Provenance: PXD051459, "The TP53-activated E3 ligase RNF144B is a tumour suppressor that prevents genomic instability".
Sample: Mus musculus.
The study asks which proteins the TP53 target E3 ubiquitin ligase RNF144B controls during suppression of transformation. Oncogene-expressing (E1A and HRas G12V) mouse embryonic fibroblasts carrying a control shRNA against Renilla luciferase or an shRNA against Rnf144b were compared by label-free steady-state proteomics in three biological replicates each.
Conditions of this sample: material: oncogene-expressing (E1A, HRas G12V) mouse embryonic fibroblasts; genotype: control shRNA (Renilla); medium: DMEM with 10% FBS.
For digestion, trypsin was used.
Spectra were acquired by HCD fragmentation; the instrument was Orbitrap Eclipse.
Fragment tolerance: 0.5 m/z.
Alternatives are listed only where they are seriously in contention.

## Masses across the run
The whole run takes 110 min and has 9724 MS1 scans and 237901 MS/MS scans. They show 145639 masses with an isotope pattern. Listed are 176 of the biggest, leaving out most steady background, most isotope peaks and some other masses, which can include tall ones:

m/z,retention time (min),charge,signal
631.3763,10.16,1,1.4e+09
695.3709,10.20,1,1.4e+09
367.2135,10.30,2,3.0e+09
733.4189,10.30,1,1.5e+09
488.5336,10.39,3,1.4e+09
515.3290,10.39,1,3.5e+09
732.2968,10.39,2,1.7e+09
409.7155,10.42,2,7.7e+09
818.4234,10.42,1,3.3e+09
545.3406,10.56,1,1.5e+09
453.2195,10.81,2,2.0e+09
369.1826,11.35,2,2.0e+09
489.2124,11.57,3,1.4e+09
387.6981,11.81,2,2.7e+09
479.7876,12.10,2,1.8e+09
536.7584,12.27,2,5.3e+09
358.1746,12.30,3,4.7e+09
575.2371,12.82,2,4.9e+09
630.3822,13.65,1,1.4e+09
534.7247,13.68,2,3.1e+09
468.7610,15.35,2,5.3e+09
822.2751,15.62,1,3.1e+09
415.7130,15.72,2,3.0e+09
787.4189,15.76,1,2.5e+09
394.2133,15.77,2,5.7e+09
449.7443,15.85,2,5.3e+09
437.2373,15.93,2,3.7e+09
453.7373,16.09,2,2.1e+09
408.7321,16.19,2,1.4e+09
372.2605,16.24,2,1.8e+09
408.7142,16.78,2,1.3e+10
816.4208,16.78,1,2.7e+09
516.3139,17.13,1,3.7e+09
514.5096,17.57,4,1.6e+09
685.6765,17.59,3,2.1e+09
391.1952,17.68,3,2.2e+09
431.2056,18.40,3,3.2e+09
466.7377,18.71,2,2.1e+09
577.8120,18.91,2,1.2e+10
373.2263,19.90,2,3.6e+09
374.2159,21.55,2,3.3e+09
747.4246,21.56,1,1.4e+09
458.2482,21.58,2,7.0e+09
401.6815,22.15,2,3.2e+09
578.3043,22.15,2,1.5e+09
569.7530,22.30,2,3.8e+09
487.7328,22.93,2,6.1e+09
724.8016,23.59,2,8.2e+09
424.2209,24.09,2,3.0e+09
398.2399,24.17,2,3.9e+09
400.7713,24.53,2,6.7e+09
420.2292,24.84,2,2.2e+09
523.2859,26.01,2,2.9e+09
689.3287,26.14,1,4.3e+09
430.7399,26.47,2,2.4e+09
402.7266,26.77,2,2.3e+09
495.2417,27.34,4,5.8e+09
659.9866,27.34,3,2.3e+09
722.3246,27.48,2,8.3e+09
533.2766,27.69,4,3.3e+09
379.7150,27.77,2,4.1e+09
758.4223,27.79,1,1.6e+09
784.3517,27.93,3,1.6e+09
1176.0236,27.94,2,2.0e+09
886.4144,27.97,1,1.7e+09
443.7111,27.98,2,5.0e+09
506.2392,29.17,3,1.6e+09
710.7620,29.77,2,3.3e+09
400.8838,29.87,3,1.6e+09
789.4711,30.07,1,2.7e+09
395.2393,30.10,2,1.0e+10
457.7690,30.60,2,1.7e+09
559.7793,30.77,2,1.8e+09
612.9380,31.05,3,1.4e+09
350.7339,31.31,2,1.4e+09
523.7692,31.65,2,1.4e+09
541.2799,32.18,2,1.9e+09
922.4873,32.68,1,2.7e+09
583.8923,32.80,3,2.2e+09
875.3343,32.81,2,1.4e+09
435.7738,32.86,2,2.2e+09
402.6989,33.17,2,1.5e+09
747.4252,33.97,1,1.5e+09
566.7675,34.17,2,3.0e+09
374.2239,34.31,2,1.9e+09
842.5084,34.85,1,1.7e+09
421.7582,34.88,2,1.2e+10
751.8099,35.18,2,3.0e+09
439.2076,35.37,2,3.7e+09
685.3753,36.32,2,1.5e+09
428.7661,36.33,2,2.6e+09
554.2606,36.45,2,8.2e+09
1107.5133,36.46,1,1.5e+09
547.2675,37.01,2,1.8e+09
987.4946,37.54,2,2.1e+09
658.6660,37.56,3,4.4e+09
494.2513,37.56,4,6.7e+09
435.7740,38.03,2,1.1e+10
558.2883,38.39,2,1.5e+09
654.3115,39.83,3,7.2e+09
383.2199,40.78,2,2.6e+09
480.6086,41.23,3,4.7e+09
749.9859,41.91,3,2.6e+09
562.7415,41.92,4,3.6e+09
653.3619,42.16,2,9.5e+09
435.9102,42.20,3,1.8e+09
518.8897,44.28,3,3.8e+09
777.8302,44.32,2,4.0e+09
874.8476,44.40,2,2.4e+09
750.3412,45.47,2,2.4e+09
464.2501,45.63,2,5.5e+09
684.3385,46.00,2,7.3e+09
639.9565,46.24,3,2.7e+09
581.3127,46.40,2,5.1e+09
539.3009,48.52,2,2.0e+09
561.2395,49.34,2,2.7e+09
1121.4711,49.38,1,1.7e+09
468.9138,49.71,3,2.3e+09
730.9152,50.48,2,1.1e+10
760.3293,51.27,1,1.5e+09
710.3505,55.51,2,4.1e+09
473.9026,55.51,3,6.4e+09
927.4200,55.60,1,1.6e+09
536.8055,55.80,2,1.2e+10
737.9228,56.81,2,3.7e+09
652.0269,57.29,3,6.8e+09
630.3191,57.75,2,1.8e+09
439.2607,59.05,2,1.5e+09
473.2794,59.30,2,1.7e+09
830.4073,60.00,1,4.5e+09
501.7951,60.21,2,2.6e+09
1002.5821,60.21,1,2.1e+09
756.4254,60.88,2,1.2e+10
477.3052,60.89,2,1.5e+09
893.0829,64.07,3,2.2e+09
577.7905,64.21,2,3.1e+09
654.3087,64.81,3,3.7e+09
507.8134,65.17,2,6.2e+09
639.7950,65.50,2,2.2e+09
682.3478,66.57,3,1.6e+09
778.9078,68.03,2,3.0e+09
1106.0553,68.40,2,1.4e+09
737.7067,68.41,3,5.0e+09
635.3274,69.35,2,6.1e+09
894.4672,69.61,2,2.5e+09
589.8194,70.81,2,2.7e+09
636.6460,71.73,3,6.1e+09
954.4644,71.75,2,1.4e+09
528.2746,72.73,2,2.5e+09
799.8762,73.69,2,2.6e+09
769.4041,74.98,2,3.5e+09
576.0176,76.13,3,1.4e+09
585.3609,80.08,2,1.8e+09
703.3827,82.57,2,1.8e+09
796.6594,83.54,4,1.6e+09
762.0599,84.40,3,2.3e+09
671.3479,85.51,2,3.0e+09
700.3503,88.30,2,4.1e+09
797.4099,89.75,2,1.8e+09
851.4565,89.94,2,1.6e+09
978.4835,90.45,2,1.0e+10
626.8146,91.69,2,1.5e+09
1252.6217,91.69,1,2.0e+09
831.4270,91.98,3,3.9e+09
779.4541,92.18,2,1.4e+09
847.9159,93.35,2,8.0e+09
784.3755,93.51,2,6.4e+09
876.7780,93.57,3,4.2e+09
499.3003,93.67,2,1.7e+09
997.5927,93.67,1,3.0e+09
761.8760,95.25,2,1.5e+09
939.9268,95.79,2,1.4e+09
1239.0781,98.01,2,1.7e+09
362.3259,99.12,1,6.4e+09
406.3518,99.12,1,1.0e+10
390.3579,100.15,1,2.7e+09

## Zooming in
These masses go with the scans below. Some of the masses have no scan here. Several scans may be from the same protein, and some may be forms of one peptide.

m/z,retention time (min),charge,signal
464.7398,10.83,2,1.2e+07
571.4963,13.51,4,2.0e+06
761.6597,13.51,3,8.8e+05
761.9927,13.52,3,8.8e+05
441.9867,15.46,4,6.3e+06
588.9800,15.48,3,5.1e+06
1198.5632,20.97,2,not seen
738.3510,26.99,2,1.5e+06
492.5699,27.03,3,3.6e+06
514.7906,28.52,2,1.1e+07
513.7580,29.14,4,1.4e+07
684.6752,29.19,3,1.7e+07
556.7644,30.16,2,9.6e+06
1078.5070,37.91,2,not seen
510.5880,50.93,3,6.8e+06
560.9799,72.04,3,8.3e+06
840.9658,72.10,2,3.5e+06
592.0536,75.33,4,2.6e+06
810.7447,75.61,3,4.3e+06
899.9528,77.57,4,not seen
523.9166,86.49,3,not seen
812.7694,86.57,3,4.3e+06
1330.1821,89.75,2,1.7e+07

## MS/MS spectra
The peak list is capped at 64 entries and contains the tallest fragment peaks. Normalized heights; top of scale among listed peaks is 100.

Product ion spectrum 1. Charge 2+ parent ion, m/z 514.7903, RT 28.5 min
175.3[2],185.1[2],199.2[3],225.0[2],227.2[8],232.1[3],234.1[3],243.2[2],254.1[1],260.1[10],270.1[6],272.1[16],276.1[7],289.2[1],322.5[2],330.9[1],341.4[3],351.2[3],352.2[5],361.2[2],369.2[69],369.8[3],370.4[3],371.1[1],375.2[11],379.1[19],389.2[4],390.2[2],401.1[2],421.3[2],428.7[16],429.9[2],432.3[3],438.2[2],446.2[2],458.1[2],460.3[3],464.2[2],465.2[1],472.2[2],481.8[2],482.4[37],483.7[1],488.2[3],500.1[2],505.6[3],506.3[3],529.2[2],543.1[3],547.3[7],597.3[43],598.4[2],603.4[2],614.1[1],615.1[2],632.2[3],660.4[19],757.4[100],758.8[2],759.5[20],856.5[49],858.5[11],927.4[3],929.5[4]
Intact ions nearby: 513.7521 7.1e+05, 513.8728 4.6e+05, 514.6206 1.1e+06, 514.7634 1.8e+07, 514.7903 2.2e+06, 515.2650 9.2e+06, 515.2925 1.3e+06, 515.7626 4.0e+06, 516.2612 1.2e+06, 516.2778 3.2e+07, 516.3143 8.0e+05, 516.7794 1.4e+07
Ranking:
- VAVVGNVDAGK: 80%
- AISIPDSLGR: 15%
More than one sequence is compatible with the scan.
Interpreted peaks, assuming the first: b4 (369.2), y8 (759.5), y7 (660.4), y9 (858.5), b3 (270.1), y10 (929.5), b4-18 (351.2), a4 (341.4), y6 (603.4), y4 (390.2)

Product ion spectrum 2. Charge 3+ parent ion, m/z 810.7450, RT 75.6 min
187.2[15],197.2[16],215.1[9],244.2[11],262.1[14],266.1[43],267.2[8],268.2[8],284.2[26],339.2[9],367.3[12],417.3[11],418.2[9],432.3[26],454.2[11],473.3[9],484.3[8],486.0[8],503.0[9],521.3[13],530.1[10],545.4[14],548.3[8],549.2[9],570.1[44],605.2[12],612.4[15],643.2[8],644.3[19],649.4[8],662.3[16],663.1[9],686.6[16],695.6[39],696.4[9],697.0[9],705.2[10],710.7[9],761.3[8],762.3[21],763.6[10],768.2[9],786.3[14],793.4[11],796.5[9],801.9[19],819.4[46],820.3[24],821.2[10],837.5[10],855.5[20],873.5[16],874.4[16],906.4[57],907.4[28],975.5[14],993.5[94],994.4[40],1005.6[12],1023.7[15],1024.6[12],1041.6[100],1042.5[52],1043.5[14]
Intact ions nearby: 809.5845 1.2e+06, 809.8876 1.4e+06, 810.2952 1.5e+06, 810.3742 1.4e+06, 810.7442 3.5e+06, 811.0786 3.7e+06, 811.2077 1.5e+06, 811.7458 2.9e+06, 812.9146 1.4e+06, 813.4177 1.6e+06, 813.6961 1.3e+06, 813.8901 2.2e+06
Ranking:
- PGLVSASSSSPAPVSLSSGGC(+57.02)LGLDK: 99%
From: Nuclear pore complex protein Nup153 (Nup153, E9Q3G8)
Interpreted peaks: b12 (1041.6), y10 (993.5), y9 (906.4), b12+i (1042.5), y8 (819.4), b13^2 (570.1), y10+i (994.4), y14^2 (695.6), y9+i (907.4), y4 (432.3), y8+i (820.3), b10-18 (855.5), b10 (873.5), b7 (612.4), y2 (262.1), b9 (786.3), y5 (545.4), y10-18 (975.5), b4 (367.3), b5 (454.2), y2-18 (244.2), b3 (268.2)

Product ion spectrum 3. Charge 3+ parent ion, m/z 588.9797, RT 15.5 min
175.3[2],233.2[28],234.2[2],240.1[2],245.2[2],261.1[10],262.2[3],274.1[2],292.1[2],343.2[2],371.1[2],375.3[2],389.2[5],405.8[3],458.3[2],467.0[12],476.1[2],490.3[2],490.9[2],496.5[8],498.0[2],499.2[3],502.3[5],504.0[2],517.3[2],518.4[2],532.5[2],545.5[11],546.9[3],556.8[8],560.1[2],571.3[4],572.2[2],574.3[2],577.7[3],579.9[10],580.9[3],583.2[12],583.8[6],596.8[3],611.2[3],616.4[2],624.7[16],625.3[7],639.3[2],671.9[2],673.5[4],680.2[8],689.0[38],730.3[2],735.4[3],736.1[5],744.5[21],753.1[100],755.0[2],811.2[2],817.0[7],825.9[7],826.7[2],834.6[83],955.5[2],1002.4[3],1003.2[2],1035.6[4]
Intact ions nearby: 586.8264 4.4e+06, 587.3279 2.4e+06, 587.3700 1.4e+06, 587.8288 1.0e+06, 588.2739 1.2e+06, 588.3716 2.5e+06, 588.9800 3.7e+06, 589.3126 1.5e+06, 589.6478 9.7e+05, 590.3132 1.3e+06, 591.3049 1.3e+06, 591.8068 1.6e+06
Ranking:
- PYQQGRPQHQGILSR: 99%
From: Nuclear pore complex protein Nup153 (Nup153, E9Q3G8)
Interpreted peaks: y13^2 (753.1), y14^2 (834.6), y12^2 (689.0), a2 (233.2), y11^2 (624.7), p-18^3 (583.2), y5 (545.5), b2 (261.1), y14^3 (556.8), b3 (389.2), y6 (673.5), y9 (1035.6), b9^2 (546.9), b4-18 (499.2), y9^2 (518.4), b5 (574.3), y3 (375.3), b4 (517.3), b8 (955.5), b6 (730.3)

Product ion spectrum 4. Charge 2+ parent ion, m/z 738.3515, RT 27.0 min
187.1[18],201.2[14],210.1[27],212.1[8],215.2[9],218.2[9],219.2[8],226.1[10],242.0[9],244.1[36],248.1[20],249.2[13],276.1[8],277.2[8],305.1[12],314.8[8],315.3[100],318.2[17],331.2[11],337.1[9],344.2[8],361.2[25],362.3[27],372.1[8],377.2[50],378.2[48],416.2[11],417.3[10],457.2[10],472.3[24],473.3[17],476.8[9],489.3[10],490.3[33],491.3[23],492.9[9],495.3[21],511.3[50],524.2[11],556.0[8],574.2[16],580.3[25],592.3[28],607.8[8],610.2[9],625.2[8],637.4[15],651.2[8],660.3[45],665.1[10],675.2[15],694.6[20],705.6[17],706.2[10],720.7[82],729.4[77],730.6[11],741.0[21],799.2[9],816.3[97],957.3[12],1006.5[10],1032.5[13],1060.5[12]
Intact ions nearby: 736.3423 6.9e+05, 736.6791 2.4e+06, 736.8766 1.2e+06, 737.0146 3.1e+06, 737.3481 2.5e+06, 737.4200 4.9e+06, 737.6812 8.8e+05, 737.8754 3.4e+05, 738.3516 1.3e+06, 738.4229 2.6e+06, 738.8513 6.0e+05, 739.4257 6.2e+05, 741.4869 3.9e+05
Ranking:
- RSAPC(+57.02)EDPFTPAK: 99%
From: Nuclear pore complex protein Nup153 (Nup153, E9Q3G8)
Interpreted peaks: y3 (315.3), b7 (816.3), p-18^2 (729.4), y6 (660.3), b2 (244.1), a9 (1032.5), b9 (1060.5), y4 (416.2), b2-18 (226.1), y2 (218.2)

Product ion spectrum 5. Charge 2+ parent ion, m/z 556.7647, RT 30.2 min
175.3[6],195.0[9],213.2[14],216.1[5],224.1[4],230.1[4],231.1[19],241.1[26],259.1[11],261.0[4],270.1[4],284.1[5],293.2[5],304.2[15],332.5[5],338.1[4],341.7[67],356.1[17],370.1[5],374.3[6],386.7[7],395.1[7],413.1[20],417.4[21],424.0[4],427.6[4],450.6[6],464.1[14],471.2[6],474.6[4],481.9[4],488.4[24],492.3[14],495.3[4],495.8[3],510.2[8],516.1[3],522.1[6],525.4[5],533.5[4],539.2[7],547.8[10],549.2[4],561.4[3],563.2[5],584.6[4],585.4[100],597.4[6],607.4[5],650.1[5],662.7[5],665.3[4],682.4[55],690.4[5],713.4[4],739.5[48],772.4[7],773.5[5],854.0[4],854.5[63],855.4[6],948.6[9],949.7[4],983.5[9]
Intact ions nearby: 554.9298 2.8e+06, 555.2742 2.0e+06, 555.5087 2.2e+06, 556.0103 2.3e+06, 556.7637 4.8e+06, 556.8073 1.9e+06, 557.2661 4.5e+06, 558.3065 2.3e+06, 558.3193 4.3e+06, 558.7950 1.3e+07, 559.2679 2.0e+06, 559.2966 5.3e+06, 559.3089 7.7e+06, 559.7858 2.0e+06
Ranking:
- EEDGPPALER: 99%
From: Inverted formin-2 (Inf2, Q0GNC1)
Interpreted peaks: y5 (585.4), y6^2 (341.7), y8 (854.5), y6 (682.4), y7 (739.5), b2-18 (241.1), y4 (488.4), y3 (417.4), b4-18 (413.1), a2 (231.1), b3-18 (356.1), y2 (304.2), y9^2 (492.3), b2 (259.1), p-18^2 (547.8), y9 (983.5), b5-18 (510.2), b3 (374.3), y8+i (855.4), b6-18 (607.4), y5^2 (293.2)

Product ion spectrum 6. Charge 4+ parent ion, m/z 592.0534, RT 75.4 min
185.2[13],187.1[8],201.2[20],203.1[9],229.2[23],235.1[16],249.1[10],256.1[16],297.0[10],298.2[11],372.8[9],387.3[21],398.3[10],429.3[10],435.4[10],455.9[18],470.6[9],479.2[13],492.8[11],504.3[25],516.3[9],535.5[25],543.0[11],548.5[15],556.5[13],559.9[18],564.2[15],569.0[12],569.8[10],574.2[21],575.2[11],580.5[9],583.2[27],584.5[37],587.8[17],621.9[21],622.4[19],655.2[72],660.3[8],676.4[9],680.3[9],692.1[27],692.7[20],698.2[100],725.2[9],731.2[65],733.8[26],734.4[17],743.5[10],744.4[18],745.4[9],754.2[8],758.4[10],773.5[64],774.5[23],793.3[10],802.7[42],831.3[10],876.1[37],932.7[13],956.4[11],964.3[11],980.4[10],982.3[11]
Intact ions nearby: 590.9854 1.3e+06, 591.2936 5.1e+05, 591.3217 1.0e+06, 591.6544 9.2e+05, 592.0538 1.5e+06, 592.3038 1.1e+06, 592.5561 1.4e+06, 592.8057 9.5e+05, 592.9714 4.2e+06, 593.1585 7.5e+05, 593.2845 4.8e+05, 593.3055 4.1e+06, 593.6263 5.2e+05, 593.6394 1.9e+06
Ranking:
- SSVEVLFHSQDEPHPLQFLR: 99%
From: Elongator complex protein 6 (Elp6, Q8BK75)
Interpreted peaks: y17^3 (698.2), y16^3 (655.2), y18^3 or b19^3 (731.2), y6 (773.5), y13^2 (802.7), y14^2 (876.1), y14^3 (584.5), y12^2 (733.8), y6+i (774.5), b7-18 (744.4), y7^2 (455.9), p-18^4 (587.8), b3-18 (256.1), y15^2 (932.7), y16^2 (982.3), y3 (435.4), b7-18+i (745.4), y5 (676.4)

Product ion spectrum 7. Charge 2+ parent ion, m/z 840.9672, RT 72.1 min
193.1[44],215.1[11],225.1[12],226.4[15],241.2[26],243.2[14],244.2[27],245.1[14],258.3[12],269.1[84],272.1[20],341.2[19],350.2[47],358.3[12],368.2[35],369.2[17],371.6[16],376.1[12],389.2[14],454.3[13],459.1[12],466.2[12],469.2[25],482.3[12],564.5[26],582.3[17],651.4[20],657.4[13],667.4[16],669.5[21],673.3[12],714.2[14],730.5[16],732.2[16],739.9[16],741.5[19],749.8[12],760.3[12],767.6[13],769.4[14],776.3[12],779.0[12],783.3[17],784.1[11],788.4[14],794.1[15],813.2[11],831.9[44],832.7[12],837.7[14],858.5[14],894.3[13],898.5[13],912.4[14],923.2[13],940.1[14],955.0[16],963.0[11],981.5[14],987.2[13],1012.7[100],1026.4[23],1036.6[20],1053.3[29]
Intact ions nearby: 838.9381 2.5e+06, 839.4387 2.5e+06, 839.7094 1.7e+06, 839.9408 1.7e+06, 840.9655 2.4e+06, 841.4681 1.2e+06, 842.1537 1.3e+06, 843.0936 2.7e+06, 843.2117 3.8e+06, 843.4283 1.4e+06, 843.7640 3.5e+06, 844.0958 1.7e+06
Ranking:
- HMVTLSPGQVLFVPR: 99%
From: HSPB1-associated protein 1 (Hspbap1, Q8BK58)
Interpreted peaks: y9 (1012.7), b2 (269.1), b3-18 (350.2), p-18^2 (831.9), b3 (368.2), b5-18 (564.5), a2 (241.2), b4 (469.2), b6 (669.5), y2 (272.1), b6-18 (651.4), b5 (582.3), y6 (730.5), y7 (858.5), y12^2 (657.4)

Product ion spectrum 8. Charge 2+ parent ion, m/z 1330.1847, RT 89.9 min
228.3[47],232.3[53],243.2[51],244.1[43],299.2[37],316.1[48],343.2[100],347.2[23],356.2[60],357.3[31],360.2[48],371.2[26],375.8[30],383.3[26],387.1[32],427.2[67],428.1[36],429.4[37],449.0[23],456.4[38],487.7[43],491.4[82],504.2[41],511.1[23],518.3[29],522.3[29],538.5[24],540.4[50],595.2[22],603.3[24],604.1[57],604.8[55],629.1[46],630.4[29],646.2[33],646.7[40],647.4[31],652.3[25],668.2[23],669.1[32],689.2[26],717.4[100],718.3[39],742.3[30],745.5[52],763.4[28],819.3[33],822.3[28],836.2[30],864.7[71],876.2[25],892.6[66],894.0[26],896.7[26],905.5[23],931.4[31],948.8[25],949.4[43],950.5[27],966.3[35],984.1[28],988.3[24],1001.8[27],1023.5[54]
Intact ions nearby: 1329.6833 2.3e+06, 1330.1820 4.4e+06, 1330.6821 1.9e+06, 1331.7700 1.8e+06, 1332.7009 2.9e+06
Ranking:
- VQDLFC(+57.02)SVGLNVNNPHFLIMQGR picked at isotope +1: 70%
- VQDLFC(+57.02)SVGLNVNN(+0.98)PHFLIMQGR: 10%
- VQDLFC(+57.02)SVGLNVN(+0.98)NPHFLIMQGR: 5%
- VQDLFC(+57.02)SVGLN(+0.98)VNNPHFLIMQGR: 5%
Deamidation and a 13C precursor both add about 1 Da.
From: Structural maintenance of chromosomes protein 2 (Smc2, Q8CG48)
Interpreted peaks, assuming the first: b3 (343.2), y6 (717.4), y4 (491.4), y7 (864.7), y2 (232.3), y3 (360.2), b2 (228.3), b8 (949.4), y6+i (718.3), b4 (456.4), b8-18 (931.4), a7 (822.3), b6 (763.4), y8 (1001.8), b8+i (950.5), y17^2 (948.8), b5 (603.3)

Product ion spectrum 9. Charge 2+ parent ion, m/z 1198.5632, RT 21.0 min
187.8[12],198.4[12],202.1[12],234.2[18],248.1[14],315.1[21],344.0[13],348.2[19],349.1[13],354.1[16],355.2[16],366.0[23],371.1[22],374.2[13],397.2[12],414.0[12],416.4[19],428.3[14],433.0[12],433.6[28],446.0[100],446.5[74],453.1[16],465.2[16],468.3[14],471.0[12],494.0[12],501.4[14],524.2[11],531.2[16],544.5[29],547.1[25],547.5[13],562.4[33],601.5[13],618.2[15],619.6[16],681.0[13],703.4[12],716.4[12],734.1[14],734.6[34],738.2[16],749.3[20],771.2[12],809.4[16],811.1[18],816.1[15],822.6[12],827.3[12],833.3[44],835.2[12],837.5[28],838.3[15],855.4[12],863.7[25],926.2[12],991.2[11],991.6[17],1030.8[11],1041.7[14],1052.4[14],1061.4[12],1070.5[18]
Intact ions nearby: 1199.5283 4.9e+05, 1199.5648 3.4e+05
Ranking:
- SVQTN(+0.98)SVQNQGSSSQNTTTPTTK: 75%
- SVQTNSVQN(+0.98)QGSSSQNTTTPTTK: 10%
- SVQTNSVQ(+0.98)NQGSSSQNTTTPTTK: 5%
The doubt is over which residue is modified.
From: Inverted formin-2 (Inf2, Q0GNC1)
Interpreted peaks, assuming the first: y4 (446.0), y5 (547.1), b3 (315.1), y7 (749.3), b4 (416.4), b10-17 (1070.5), y9 (991.6), b5 (531.2), b6 (618.2), y2 (248.1), y20^2 (1041.7), b8-18 (827.3)

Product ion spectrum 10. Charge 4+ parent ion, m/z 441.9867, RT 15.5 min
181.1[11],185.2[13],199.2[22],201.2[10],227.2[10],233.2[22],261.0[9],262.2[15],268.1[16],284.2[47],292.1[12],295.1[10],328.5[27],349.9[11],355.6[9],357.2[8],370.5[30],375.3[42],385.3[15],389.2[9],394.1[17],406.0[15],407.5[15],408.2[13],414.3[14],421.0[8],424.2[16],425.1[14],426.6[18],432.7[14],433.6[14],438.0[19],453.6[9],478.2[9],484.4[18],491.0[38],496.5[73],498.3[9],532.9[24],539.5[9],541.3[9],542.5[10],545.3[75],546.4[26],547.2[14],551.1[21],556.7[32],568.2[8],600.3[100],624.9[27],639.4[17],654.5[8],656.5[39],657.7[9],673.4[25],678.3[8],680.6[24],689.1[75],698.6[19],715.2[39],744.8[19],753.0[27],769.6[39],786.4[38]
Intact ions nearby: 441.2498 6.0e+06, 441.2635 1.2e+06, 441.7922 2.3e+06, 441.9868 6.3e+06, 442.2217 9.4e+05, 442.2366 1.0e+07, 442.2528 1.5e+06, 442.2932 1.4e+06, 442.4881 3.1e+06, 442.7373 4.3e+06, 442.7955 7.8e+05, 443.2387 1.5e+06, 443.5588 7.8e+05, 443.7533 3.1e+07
The same neutral mass as scan 3, at another charge and at about the same time. The peaks in common include scan 3's b3, y3, y5, y6, y11^2, y12^2 and y14^3.
Ranking:
- PYQQGRPQHQGILSR: 99%
From: Nuclear pore complex protein Nup153 (Nup153, E9Q3G8)
Interpreted peaks: y12^2 (689.1), y5 (545.3), y3 (375.3), y14^3 (556.7), y11^2 (624.9), y5+i (546.4), y6 (673.4), a2 (233.2), b11^2 (639.4), y2 (262.2), b7^2 (414.3), b8^2 (478.2), b3 (389.2)

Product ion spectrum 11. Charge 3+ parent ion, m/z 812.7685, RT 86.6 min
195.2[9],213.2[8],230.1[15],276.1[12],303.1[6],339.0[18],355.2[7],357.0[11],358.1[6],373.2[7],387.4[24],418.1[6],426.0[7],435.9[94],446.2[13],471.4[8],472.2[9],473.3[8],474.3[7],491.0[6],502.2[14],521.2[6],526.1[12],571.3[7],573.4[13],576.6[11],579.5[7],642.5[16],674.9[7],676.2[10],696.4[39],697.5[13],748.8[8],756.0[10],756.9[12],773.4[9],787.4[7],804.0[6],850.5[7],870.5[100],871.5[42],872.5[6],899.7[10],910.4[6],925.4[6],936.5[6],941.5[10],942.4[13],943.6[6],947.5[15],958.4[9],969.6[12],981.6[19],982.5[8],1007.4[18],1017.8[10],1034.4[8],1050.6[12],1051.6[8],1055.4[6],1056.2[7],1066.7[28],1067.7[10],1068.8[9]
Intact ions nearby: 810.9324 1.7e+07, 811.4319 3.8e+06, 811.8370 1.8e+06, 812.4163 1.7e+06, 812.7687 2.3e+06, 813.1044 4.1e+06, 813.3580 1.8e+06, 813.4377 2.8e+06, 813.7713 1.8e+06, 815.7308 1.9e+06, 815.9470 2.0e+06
Ranking:
- TQPPPPPPLPGMC(+57.02)PVPPPPPLPR: 99%
From: a variant or close relative of Inverted formin-2 (Inf2, Q0GNC1)
Interpreted peaks: y8 (870.5), y8^2 (435.9), y8+i (871.5), y10 (1066.7), y7^2 (387.4), y19^2 (1007.4), b2 (230.1), y9 (969.6), y14^2 (756.9), y10+i (1067.7), y18^2 (958.4), y7 (773.4), b9 (925.4), b5 (521.2)

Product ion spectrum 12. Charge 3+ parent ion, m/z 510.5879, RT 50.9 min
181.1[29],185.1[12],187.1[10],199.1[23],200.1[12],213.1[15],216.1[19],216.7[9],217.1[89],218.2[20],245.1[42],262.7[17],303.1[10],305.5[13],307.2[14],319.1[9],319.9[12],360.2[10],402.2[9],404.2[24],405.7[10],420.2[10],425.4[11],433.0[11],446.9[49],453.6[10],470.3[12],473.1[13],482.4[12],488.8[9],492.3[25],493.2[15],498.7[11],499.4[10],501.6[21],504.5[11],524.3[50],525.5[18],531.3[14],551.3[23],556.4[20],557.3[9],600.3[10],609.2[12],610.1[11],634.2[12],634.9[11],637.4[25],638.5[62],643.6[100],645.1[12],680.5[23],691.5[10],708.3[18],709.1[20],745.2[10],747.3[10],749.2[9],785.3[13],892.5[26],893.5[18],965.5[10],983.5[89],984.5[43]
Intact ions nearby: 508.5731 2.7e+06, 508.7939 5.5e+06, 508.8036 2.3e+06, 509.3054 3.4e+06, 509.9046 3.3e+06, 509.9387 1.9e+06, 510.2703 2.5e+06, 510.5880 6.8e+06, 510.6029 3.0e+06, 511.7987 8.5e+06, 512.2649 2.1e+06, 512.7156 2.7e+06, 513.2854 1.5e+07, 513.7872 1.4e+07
Ranking:
- DESSKPTFSFSVAK: 99%
From: Nuclear pore complex protein Nup153 (Nup153, E9Q3G8)
Interpreted peaks: y12^2 (643.6), y9 (983.5), a2 (217.1), y6 (638.5), b8^2 (446.9), y9+i (984.5), b2 (245.1), b8 (892.5), y9^2 (492.3), y4 (404.2), y5 (551.3), y10^2 (556.4), y2 (218.2), y13^2 (708.3), b8+i (893.5), y7 (785.3), y11^2 (600.3)

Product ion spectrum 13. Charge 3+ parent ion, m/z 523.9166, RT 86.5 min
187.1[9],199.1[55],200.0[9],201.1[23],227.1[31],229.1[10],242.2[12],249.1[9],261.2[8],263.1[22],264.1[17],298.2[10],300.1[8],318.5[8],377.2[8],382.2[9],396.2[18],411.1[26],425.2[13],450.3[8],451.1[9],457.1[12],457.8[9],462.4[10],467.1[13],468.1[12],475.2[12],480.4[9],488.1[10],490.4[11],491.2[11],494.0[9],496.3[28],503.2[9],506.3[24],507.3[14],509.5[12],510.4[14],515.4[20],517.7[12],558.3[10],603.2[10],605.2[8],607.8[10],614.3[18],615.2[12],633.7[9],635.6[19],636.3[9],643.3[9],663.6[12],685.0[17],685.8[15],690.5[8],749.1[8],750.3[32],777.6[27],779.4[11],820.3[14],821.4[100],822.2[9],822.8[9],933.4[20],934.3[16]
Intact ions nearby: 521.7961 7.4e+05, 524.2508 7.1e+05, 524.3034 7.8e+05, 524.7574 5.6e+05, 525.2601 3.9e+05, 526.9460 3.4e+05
Ranking:
- ALPHSEDAITGDTDK: 90%
From: Isoform 4 of Ankyrin-3 (Ank3, G5E8K5-4) (or a close relative)
Interpreted peaks: b8 (821.4), b7 (750.3), b8^2 or y8^2 (411.1), b5 (506.3), y8 (820.3), y6 (636.3)

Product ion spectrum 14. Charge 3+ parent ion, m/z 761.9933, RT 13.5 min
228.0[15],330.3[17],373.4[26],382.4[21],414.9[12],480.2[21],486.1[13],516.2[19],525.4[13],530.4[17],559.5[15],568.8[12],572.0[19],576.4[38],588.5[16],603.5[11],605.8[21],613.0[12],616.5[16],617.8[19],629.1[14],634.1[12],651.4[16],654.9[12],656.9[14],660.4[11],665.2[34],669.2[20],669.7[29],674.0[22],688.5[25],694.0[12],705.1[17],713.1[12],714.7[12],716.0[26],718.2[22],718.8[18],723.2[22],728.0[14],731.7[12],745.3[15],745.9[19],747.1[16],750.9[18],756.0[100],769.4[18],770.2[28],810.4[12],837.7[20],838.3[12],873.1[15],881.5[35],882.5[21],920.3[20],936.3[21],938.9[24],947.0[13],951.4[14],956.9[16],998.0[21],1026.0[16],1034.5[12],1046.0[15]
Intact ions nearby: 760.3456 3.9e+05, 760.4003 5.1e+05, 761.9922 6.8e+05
Ranking:
- DSSTMSHTVAC(+57.02)GGGGDHSHQVR picked at isotope +1: 90%
From: Protein kinase C iota type (Prkci, Q62074)
Interpreted peaks: p-18^3 (756.0), b18-18^3 (576.4), y17^2 (881.5), b12^2 (617.8), y14^2 (718.8), y15^2 (769.4), y6-18 (745.3), y10^2 (525.4), y18^2 (947.0)

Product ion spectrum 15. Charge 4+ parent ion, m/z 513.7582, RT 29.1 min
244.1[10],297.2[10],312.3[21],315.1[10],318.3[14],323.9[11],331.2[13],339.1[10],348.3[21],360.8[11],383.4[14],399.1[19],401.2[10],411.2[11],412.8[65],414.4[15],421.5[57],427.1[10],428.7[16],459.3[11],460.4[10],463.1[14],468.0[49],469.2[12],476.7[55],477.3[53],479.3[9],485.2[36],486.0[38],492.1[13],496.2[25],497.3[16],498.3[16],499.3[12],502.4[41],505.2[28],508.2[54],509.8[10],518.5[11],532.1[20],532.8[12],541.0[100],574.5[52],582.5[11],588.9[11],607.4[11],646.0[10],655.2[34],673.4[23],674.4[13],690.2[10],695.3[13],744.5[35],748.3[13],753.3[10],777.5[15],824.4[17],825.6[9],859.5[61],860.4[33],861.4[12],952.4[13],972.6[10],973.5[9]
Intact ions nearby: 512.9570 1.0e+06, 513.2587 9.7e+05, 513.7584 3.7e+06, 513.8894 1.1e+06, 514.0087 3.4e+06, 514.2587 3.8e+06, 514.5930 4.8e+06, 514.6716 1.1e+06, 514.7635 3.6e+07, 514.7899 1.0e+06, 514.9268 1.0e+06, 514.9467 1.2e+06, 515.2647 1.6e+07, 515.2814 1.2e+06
Ranking:
- REHASNEQQLDAVNEAIK: 99%
From: Structural maintenance of chromosomes protein 2 (Smc2, Q8CG48)
Interpreted peaks: b9^2 (541.0), b7^2 (412.8), y8 (859.5), b8^2 (476.7), y5 (574.5), y7 (744.5), b11^2 (655.2), y8+i (860.4), y6 (673.4), b6^2 (348.3), b7 (824.4), y6+i (674.4), b8 (952.4), b6 (695.3), y3 (331.2), y9 (972.6), b11-18^2 (646.0)

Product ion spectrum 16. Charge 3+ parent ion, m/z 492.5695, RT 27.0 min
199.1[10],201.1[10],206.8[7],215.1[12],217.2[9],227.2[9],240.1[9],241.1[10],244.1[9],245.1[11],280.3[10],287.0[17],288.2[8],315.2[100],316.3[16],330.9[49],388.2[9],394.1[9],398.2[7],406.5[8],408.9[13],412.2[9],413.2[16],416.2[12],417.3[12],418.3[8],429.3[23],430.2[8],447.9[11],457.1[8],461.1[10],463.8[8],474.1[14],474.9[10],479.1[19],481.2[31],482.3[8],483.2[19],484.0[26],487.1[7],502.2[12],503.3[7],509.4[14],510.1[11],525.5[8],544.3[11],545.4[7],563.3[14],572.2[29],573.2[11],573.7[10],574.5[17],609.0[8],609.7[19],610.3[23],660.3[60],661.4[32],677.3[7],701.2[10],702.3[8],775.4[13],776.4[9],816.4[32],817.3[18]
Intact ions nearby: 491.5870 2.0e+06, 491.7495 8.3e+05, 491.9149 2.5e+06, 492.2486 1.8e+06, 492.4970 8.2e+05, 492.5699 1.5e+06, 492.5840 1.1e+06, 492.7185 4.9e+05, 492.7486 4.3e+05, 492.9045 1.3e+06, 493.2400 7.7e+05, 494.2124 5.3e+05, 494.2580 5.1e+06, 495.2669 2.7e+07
The same neutral mass as scan 4, in a different charge state and at about the same time. The peaks in common include that scan's b2, b7 and y4.
Ranking:
- RSAPC(+57.02)EDPFTPAK: 99%
From: Nuclear pore complex protein Nup153 (Nup153, E9Q3G8)
Interpreted peaks: y3 or b3 (315.2), y6 or y12^2 (660.3), y6^2 (330.9), b7 (816.4), b5 (572.2), b7+i (817.3), y5 (563.3), y7 (775.4), b7^2 (408.9), y4 (416.2), b5+i (573.2), y2-17 (201.1), b6 (701.2), b4 (412.2), b2 (244.1), y7^2 (388.2), b8^2 (457.1), b4^2 (206.8), y4-18 (398.2)

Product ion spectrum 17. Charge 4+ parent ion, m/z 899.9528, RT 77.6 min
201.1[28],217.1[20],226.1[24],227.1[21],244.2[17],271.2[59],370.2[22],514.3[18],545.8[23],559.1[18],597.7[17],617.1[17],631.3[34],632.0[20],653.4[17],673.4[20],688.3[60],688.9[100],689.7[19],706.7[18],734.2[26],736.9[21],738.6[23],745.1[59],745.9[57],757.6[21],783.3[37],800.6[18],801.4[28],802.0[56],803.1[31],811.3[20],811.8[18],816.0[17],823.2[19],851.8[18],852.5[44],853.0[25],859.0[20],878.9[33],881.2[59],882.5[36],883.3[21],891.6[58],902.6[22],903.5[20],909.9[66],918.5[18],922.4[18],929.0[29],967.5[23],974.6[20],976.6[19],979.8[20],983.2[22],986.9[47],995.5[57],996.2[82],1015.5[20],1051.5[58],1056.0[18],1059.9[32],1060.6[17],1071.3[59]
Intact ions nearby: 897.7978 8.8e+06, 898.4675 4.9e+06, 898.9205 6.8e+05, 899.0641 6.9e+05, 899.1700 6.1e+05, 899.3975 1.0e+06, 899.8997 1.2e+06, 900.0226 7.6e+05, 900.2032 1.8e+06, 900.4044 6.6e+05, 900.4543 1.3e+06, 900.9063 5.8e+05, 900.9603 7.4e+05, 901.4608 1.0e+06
Ranking:
- GNVVALVHDTEGATDEGNDTLLN(+0.98)GLSHQSHLILR: 80%
- another sequence or form: 20%
From: Elongator complex protein 6 (Elp6, Q8BK75), if the peptide is right
Interpreted peaks: y13^2 or y20^3 (745.1), b3 (271.2), y18^2 (995.5), y19^2 (1059.9), y3^2 (201.1), y6 (738.6), y9^2 (545.8), b4 (370.2), y28^3 (1015.5), y4 (514.3), b7 (653.4)

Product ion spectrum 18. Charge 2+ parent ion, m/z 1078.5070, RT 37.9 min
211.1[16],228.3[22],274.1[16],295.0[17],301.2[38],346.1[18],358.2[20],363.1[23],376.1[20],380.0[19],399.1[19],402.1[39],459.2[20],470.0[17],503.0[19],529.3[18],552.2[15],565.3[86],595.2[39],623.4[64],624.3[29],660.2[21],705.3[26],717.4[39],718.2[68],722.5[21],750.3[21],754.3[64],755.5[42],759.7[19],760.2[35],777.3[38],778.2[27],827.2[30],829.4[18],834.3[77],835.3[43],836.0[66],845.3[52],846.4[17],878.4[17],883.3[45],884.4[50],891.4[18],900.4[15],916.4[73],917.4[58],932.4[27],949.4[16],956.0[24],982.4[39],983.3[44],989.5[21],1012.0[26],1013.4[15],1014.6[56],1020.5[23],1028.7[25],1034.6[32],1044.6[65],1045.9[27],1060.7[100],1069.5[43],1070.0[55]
Ranking:
- VQEEHMEVEQAQGPSLTSR picked at isotope +1: 98%
From: HSPB1-associated protein 1 (Hspbap1, Q8BK58)
Interpreted peaks: y9 (916.4), y10 (1044.6), b5 (623.4), b6 (754.3), y8 (845.3), b7 (883.3), a5 (595.2), y7 (717.4), b8 (982.4), b5+i (624.3), y18^2 (1028.7), y3 (363.1), y4-17 or y9^2 (459.2), y3-17 (346.1), y8+i (846.4), b2-17 (211.1)

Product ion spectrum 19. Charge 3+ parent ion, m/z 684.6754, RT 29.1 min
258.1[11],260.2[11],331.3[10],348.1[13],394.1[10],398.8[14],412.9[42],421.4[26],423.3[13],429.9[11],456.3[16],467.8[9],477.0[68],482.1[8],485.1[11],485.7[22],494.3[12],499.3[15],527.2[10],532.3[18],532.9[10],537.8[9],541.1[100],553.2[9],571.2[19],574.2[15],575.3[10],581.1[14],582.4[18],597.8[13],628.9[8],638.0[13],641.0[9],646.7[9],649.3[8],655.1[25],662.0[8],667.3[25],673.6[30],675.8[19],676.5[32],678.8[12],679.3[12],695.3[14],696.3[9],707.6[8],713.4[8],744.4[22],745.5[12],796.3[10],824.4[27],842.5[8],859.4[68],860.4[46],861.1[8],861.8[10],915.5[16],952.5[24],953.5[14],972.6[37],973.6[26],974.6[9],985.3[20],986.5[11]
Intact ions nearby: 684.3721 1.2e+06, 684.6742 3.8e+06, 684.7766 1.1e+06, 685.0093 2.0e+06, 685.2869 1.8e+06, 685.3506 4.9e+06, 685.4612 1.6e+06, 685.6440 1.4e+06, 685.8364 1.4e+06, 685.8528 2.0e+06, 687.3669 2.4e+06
Same neutral mass as scan 15, at another charge and at about the same time. The peaks in common include scan 15's b8, b8^2, b9^2, b11^2, y3, y7, y8 and y9.
Ranking:
- REHASNEQQLDAVNEAIK: 99%
From: Structural maintenance of chromosomes protein 2 (Smc2, Q8CG48)
Interpreted peaks: b9^2 (541.1), b8^2 (477.0), y8 (859.4), y8+i (860.4), b7^2 (412.9), y9 (972.6), b7 (824.4), y9+i (973.6), b11^2 (655.1), a6 (667.3), b8 (952.5), y7 (744.4), b6 (695.3), b3 (423.3), b6^2 (348.1), b4 (494.3), y12^2 (679.3), y7+i (745.5), y2 (260.2), y3 (331.3)

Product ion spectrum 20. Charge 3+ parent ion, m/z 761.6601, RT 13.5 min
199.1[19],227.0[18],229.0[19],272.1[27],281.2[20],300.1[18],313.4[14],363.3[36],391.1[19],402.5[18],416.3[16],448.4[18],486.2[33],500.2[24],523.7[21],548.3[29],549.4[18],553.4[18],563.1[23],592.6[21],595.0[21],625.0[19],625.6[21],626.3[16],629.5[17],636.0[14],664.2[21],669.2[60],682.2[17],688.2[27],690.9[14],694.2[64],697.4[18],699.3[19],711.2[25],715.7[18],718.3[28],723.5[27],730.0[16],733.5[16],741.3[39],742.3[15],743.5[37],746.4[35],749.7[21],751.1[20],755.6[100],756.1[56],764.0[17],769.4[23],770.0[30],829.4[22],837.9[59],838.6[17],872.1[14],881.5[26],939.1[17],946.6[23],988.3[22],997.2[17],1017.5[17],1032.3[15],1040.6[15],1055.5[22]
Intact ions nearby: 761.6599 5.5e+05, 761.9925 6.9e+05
Ranking:
- DSSTMSHTVAC(+57.02)GGGGDHSHQVR: 99%
From: Protein kinase C iota type (Prkci, Q62074)
Interpreted peaks: p-18^3 (755.6), b15-18^2 or y20^3 (694.2), y13^2 (669.2), y16^2 (837.9), b7 (746.4), b3-18 (272.1), y17^2 (881.5), y15^2 (769.4), b4 (391.1), b10 (1017.5), y5 (626.3)

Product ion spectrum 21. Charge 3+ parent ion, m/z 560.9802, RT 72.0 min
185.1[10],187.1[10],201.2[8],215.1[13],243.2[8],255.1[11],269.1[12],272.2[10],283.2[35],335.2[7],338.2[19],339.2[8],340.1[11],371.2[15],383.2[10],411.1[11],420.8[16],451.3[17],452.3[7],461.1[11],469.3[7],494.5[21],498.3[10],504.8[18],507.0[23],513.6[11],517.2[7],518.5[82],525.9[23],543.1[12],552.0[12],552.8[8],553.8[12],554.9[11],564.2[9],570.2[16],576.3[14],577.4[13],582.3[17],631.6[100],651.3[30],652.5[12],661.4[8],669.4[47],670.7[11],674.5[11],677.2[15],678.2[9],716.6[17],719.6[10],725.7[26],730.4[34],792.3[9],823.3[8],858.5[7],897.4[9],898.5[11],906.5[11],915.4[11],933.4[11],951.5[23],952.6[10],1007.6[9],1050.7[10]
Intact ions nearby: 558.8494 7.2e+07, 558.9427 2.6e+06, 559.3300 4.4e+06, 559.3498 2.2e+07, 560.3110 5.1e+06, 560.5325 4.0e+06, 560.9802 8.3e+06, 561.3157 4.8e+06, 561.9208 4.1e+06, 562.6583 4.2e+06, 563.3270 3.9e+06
Same neutral mass as scan 7, in a different charge state and at about the same time. Shared peaks include scan 7's b2, b4, b6, y2, y6 and y7.
Ranking:
- HMVTLSPGQVLFVPR: 99%
From: HSPB1-associated protein 1 (Hspbap1, Q8BK58)
Interpreted peaks: y5 (631.6), y4 (518.5), b6 (669.4), y6 (730.4), b6-18 (651.3), b9 (951.5), y9^2 (507.0), b10^2 (525.9), b5 or b11^2 (582.3), y3 (371.2), b2 (269.1), b6-18+i (652.5), y2-17 (255.1), y8-17 (898.5), a3 (340.1), b9+i (952.6), b10 (1050.7), y2 (272.2), b6^2 (335.2), b4 (469.3), y7 (858.5)

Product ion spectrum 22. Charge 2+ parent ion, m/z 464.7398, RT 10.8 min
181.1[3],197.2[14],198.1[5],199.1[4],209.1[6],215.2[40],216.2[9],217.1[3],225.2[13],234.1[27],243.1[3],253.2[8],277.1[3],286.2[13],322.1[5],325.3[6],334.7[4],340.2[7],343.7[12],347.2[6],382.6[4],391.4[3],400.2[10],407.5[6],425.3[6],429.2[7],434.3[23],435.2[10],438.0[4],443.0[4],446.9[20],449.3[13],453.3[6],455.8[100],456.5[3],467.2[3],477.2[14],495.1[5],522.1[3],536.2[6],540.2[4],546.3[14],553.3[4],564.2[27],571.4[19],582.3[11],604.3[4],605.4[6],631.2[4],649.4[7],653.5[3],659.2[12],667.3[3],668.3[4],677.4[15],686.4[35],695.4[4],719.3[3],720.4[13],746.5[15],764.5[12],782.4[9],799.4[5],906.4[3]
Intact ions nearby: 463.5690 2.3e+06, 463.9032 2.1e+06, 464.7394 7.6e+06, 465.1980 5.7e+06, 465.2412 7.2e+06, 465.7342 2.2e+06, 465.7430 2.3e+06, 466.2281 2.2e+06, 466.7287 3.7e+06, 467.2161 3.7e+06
Ranking:
- ELDHSISK: 99%
From: Structural maintenance of chromosomes protein 2 (Smc2, Q8CG48)
Interpreted peaks: p-18^2 (455.8), a2 (215.2), y6 (686.4), b5-18 (564.2), y2 (234.1), y4 (434.3), y5 (571.4), b6-18 (677.4), b4-18 (477.2), b2-18 (225.2), y5^2 (286.2), y6^2 (343.7), b5 (582.3), y7^2 (400.2), b7 (782.4), b3-18 (340.2), y3 (347.2), y7 (799.4), y6-18 (668.3), b6 (695.4), y5-18 (553.3), a6 (667.3), b2 (243.1)

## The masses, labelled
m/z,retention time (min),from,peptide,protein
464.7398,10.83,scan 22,ELDHSISK,Smc2
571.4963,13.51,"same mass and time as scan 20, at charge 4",DSSTMSHTVAC(+57.02)GGGGDHSHQVR,Prkci
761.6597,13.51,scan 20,DSSTMSHTVAC(+57.02)GGGGDHSHQVR,Prkci
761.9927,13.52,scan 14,DSSTMSHTVAC(+57.02)GGGGDHSHQVR picked at isotope +1,Prkci
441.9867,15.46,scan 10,PYQQGRPQHQGILSR,Nup153
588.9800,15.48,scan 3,PYQQGRPQHQGILSR,Nup153
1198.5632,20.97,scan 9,SVQTN(+0.98)SVQNQGSSSQNTTTPTTK (site uncertain),Inf2
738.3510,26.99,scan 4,RSAPC(+57.02)EDPFTPAK,Nup153
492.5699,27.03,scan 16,RSAPC(+57.02)EDPFTPAK,Nup153
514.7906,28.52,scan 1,VAVVGNVDAGK (uncertain),-
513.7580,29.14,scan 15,REHASNEQQLDAVNEAIK,Smc2
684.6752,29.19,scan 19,REHASNEQQLDAVNEAIK,Smc2
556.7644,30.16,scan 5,EEDGPPALER,Inf2
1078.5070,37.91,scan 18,VQEEHMEVEQAQGPSLTSR picked at isotope +1,Hspbap1
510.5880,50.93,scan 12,DESSKPTFSFSVAK,Nup153
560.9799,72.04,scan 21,HMVTLSPGQVLFVPR,Hspbap1
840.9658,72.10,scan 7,HMVTLSPGQVLFVPR,Hspbap1
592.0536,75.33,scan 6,SSVEVLFHSQDEPHPLQFLR,Elp6
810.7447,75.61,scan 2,PGLVSASSSSPAPVSLSSGGC(+57.02)LGLDK,Nup153
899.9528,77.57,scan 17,GNVVALVHDTEGATDEGNDTLLN(+0.98)GLSHQSHLILR (uncertain),"Elp6, if the peptide is right"
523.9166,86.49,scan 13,ALPHSEDAITGDTDK,Ank3 (or a close relative)
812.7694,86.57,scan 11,TQPPPPPPLPGMC(+57.02)PVPPPPPLPR,a variant or close relative of Inf2
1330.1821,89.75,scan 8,VQDLFC(+57.02)SVGLNVNNPHFLIMQGR picked at isotope +1 (uncertain),Smc2

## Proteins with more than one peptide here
- Scans 2, 3, 4, 10, 12 and 16: 4 peptides of Nuclear pore complex protein Nup153 (Nup153, E9Q3G8). These scans cover residues 29-43, 585-597, 813-838 and 1132-1145 of its 1462 residues.
- Scans 5, 9 and 11: 3 peptides of Inverted formin-2 (Inf2, Q0GNC1) or of its close relatives.
- Scans 7, 18 and 21: 2 peptides of HSPB1-associated protein 1 (Hspbap1, Q8BK58). These scans cover residues 239-253 and 356-374 of its 483 residues.
- Scans 8, 15, 19 and 22: 3 peptides of Structural maintenance of chromosomes protein 2 (Smc2, Q8CG48). These scans cover residues 127-149, 831-848 and 912-919 of its 1191 residues.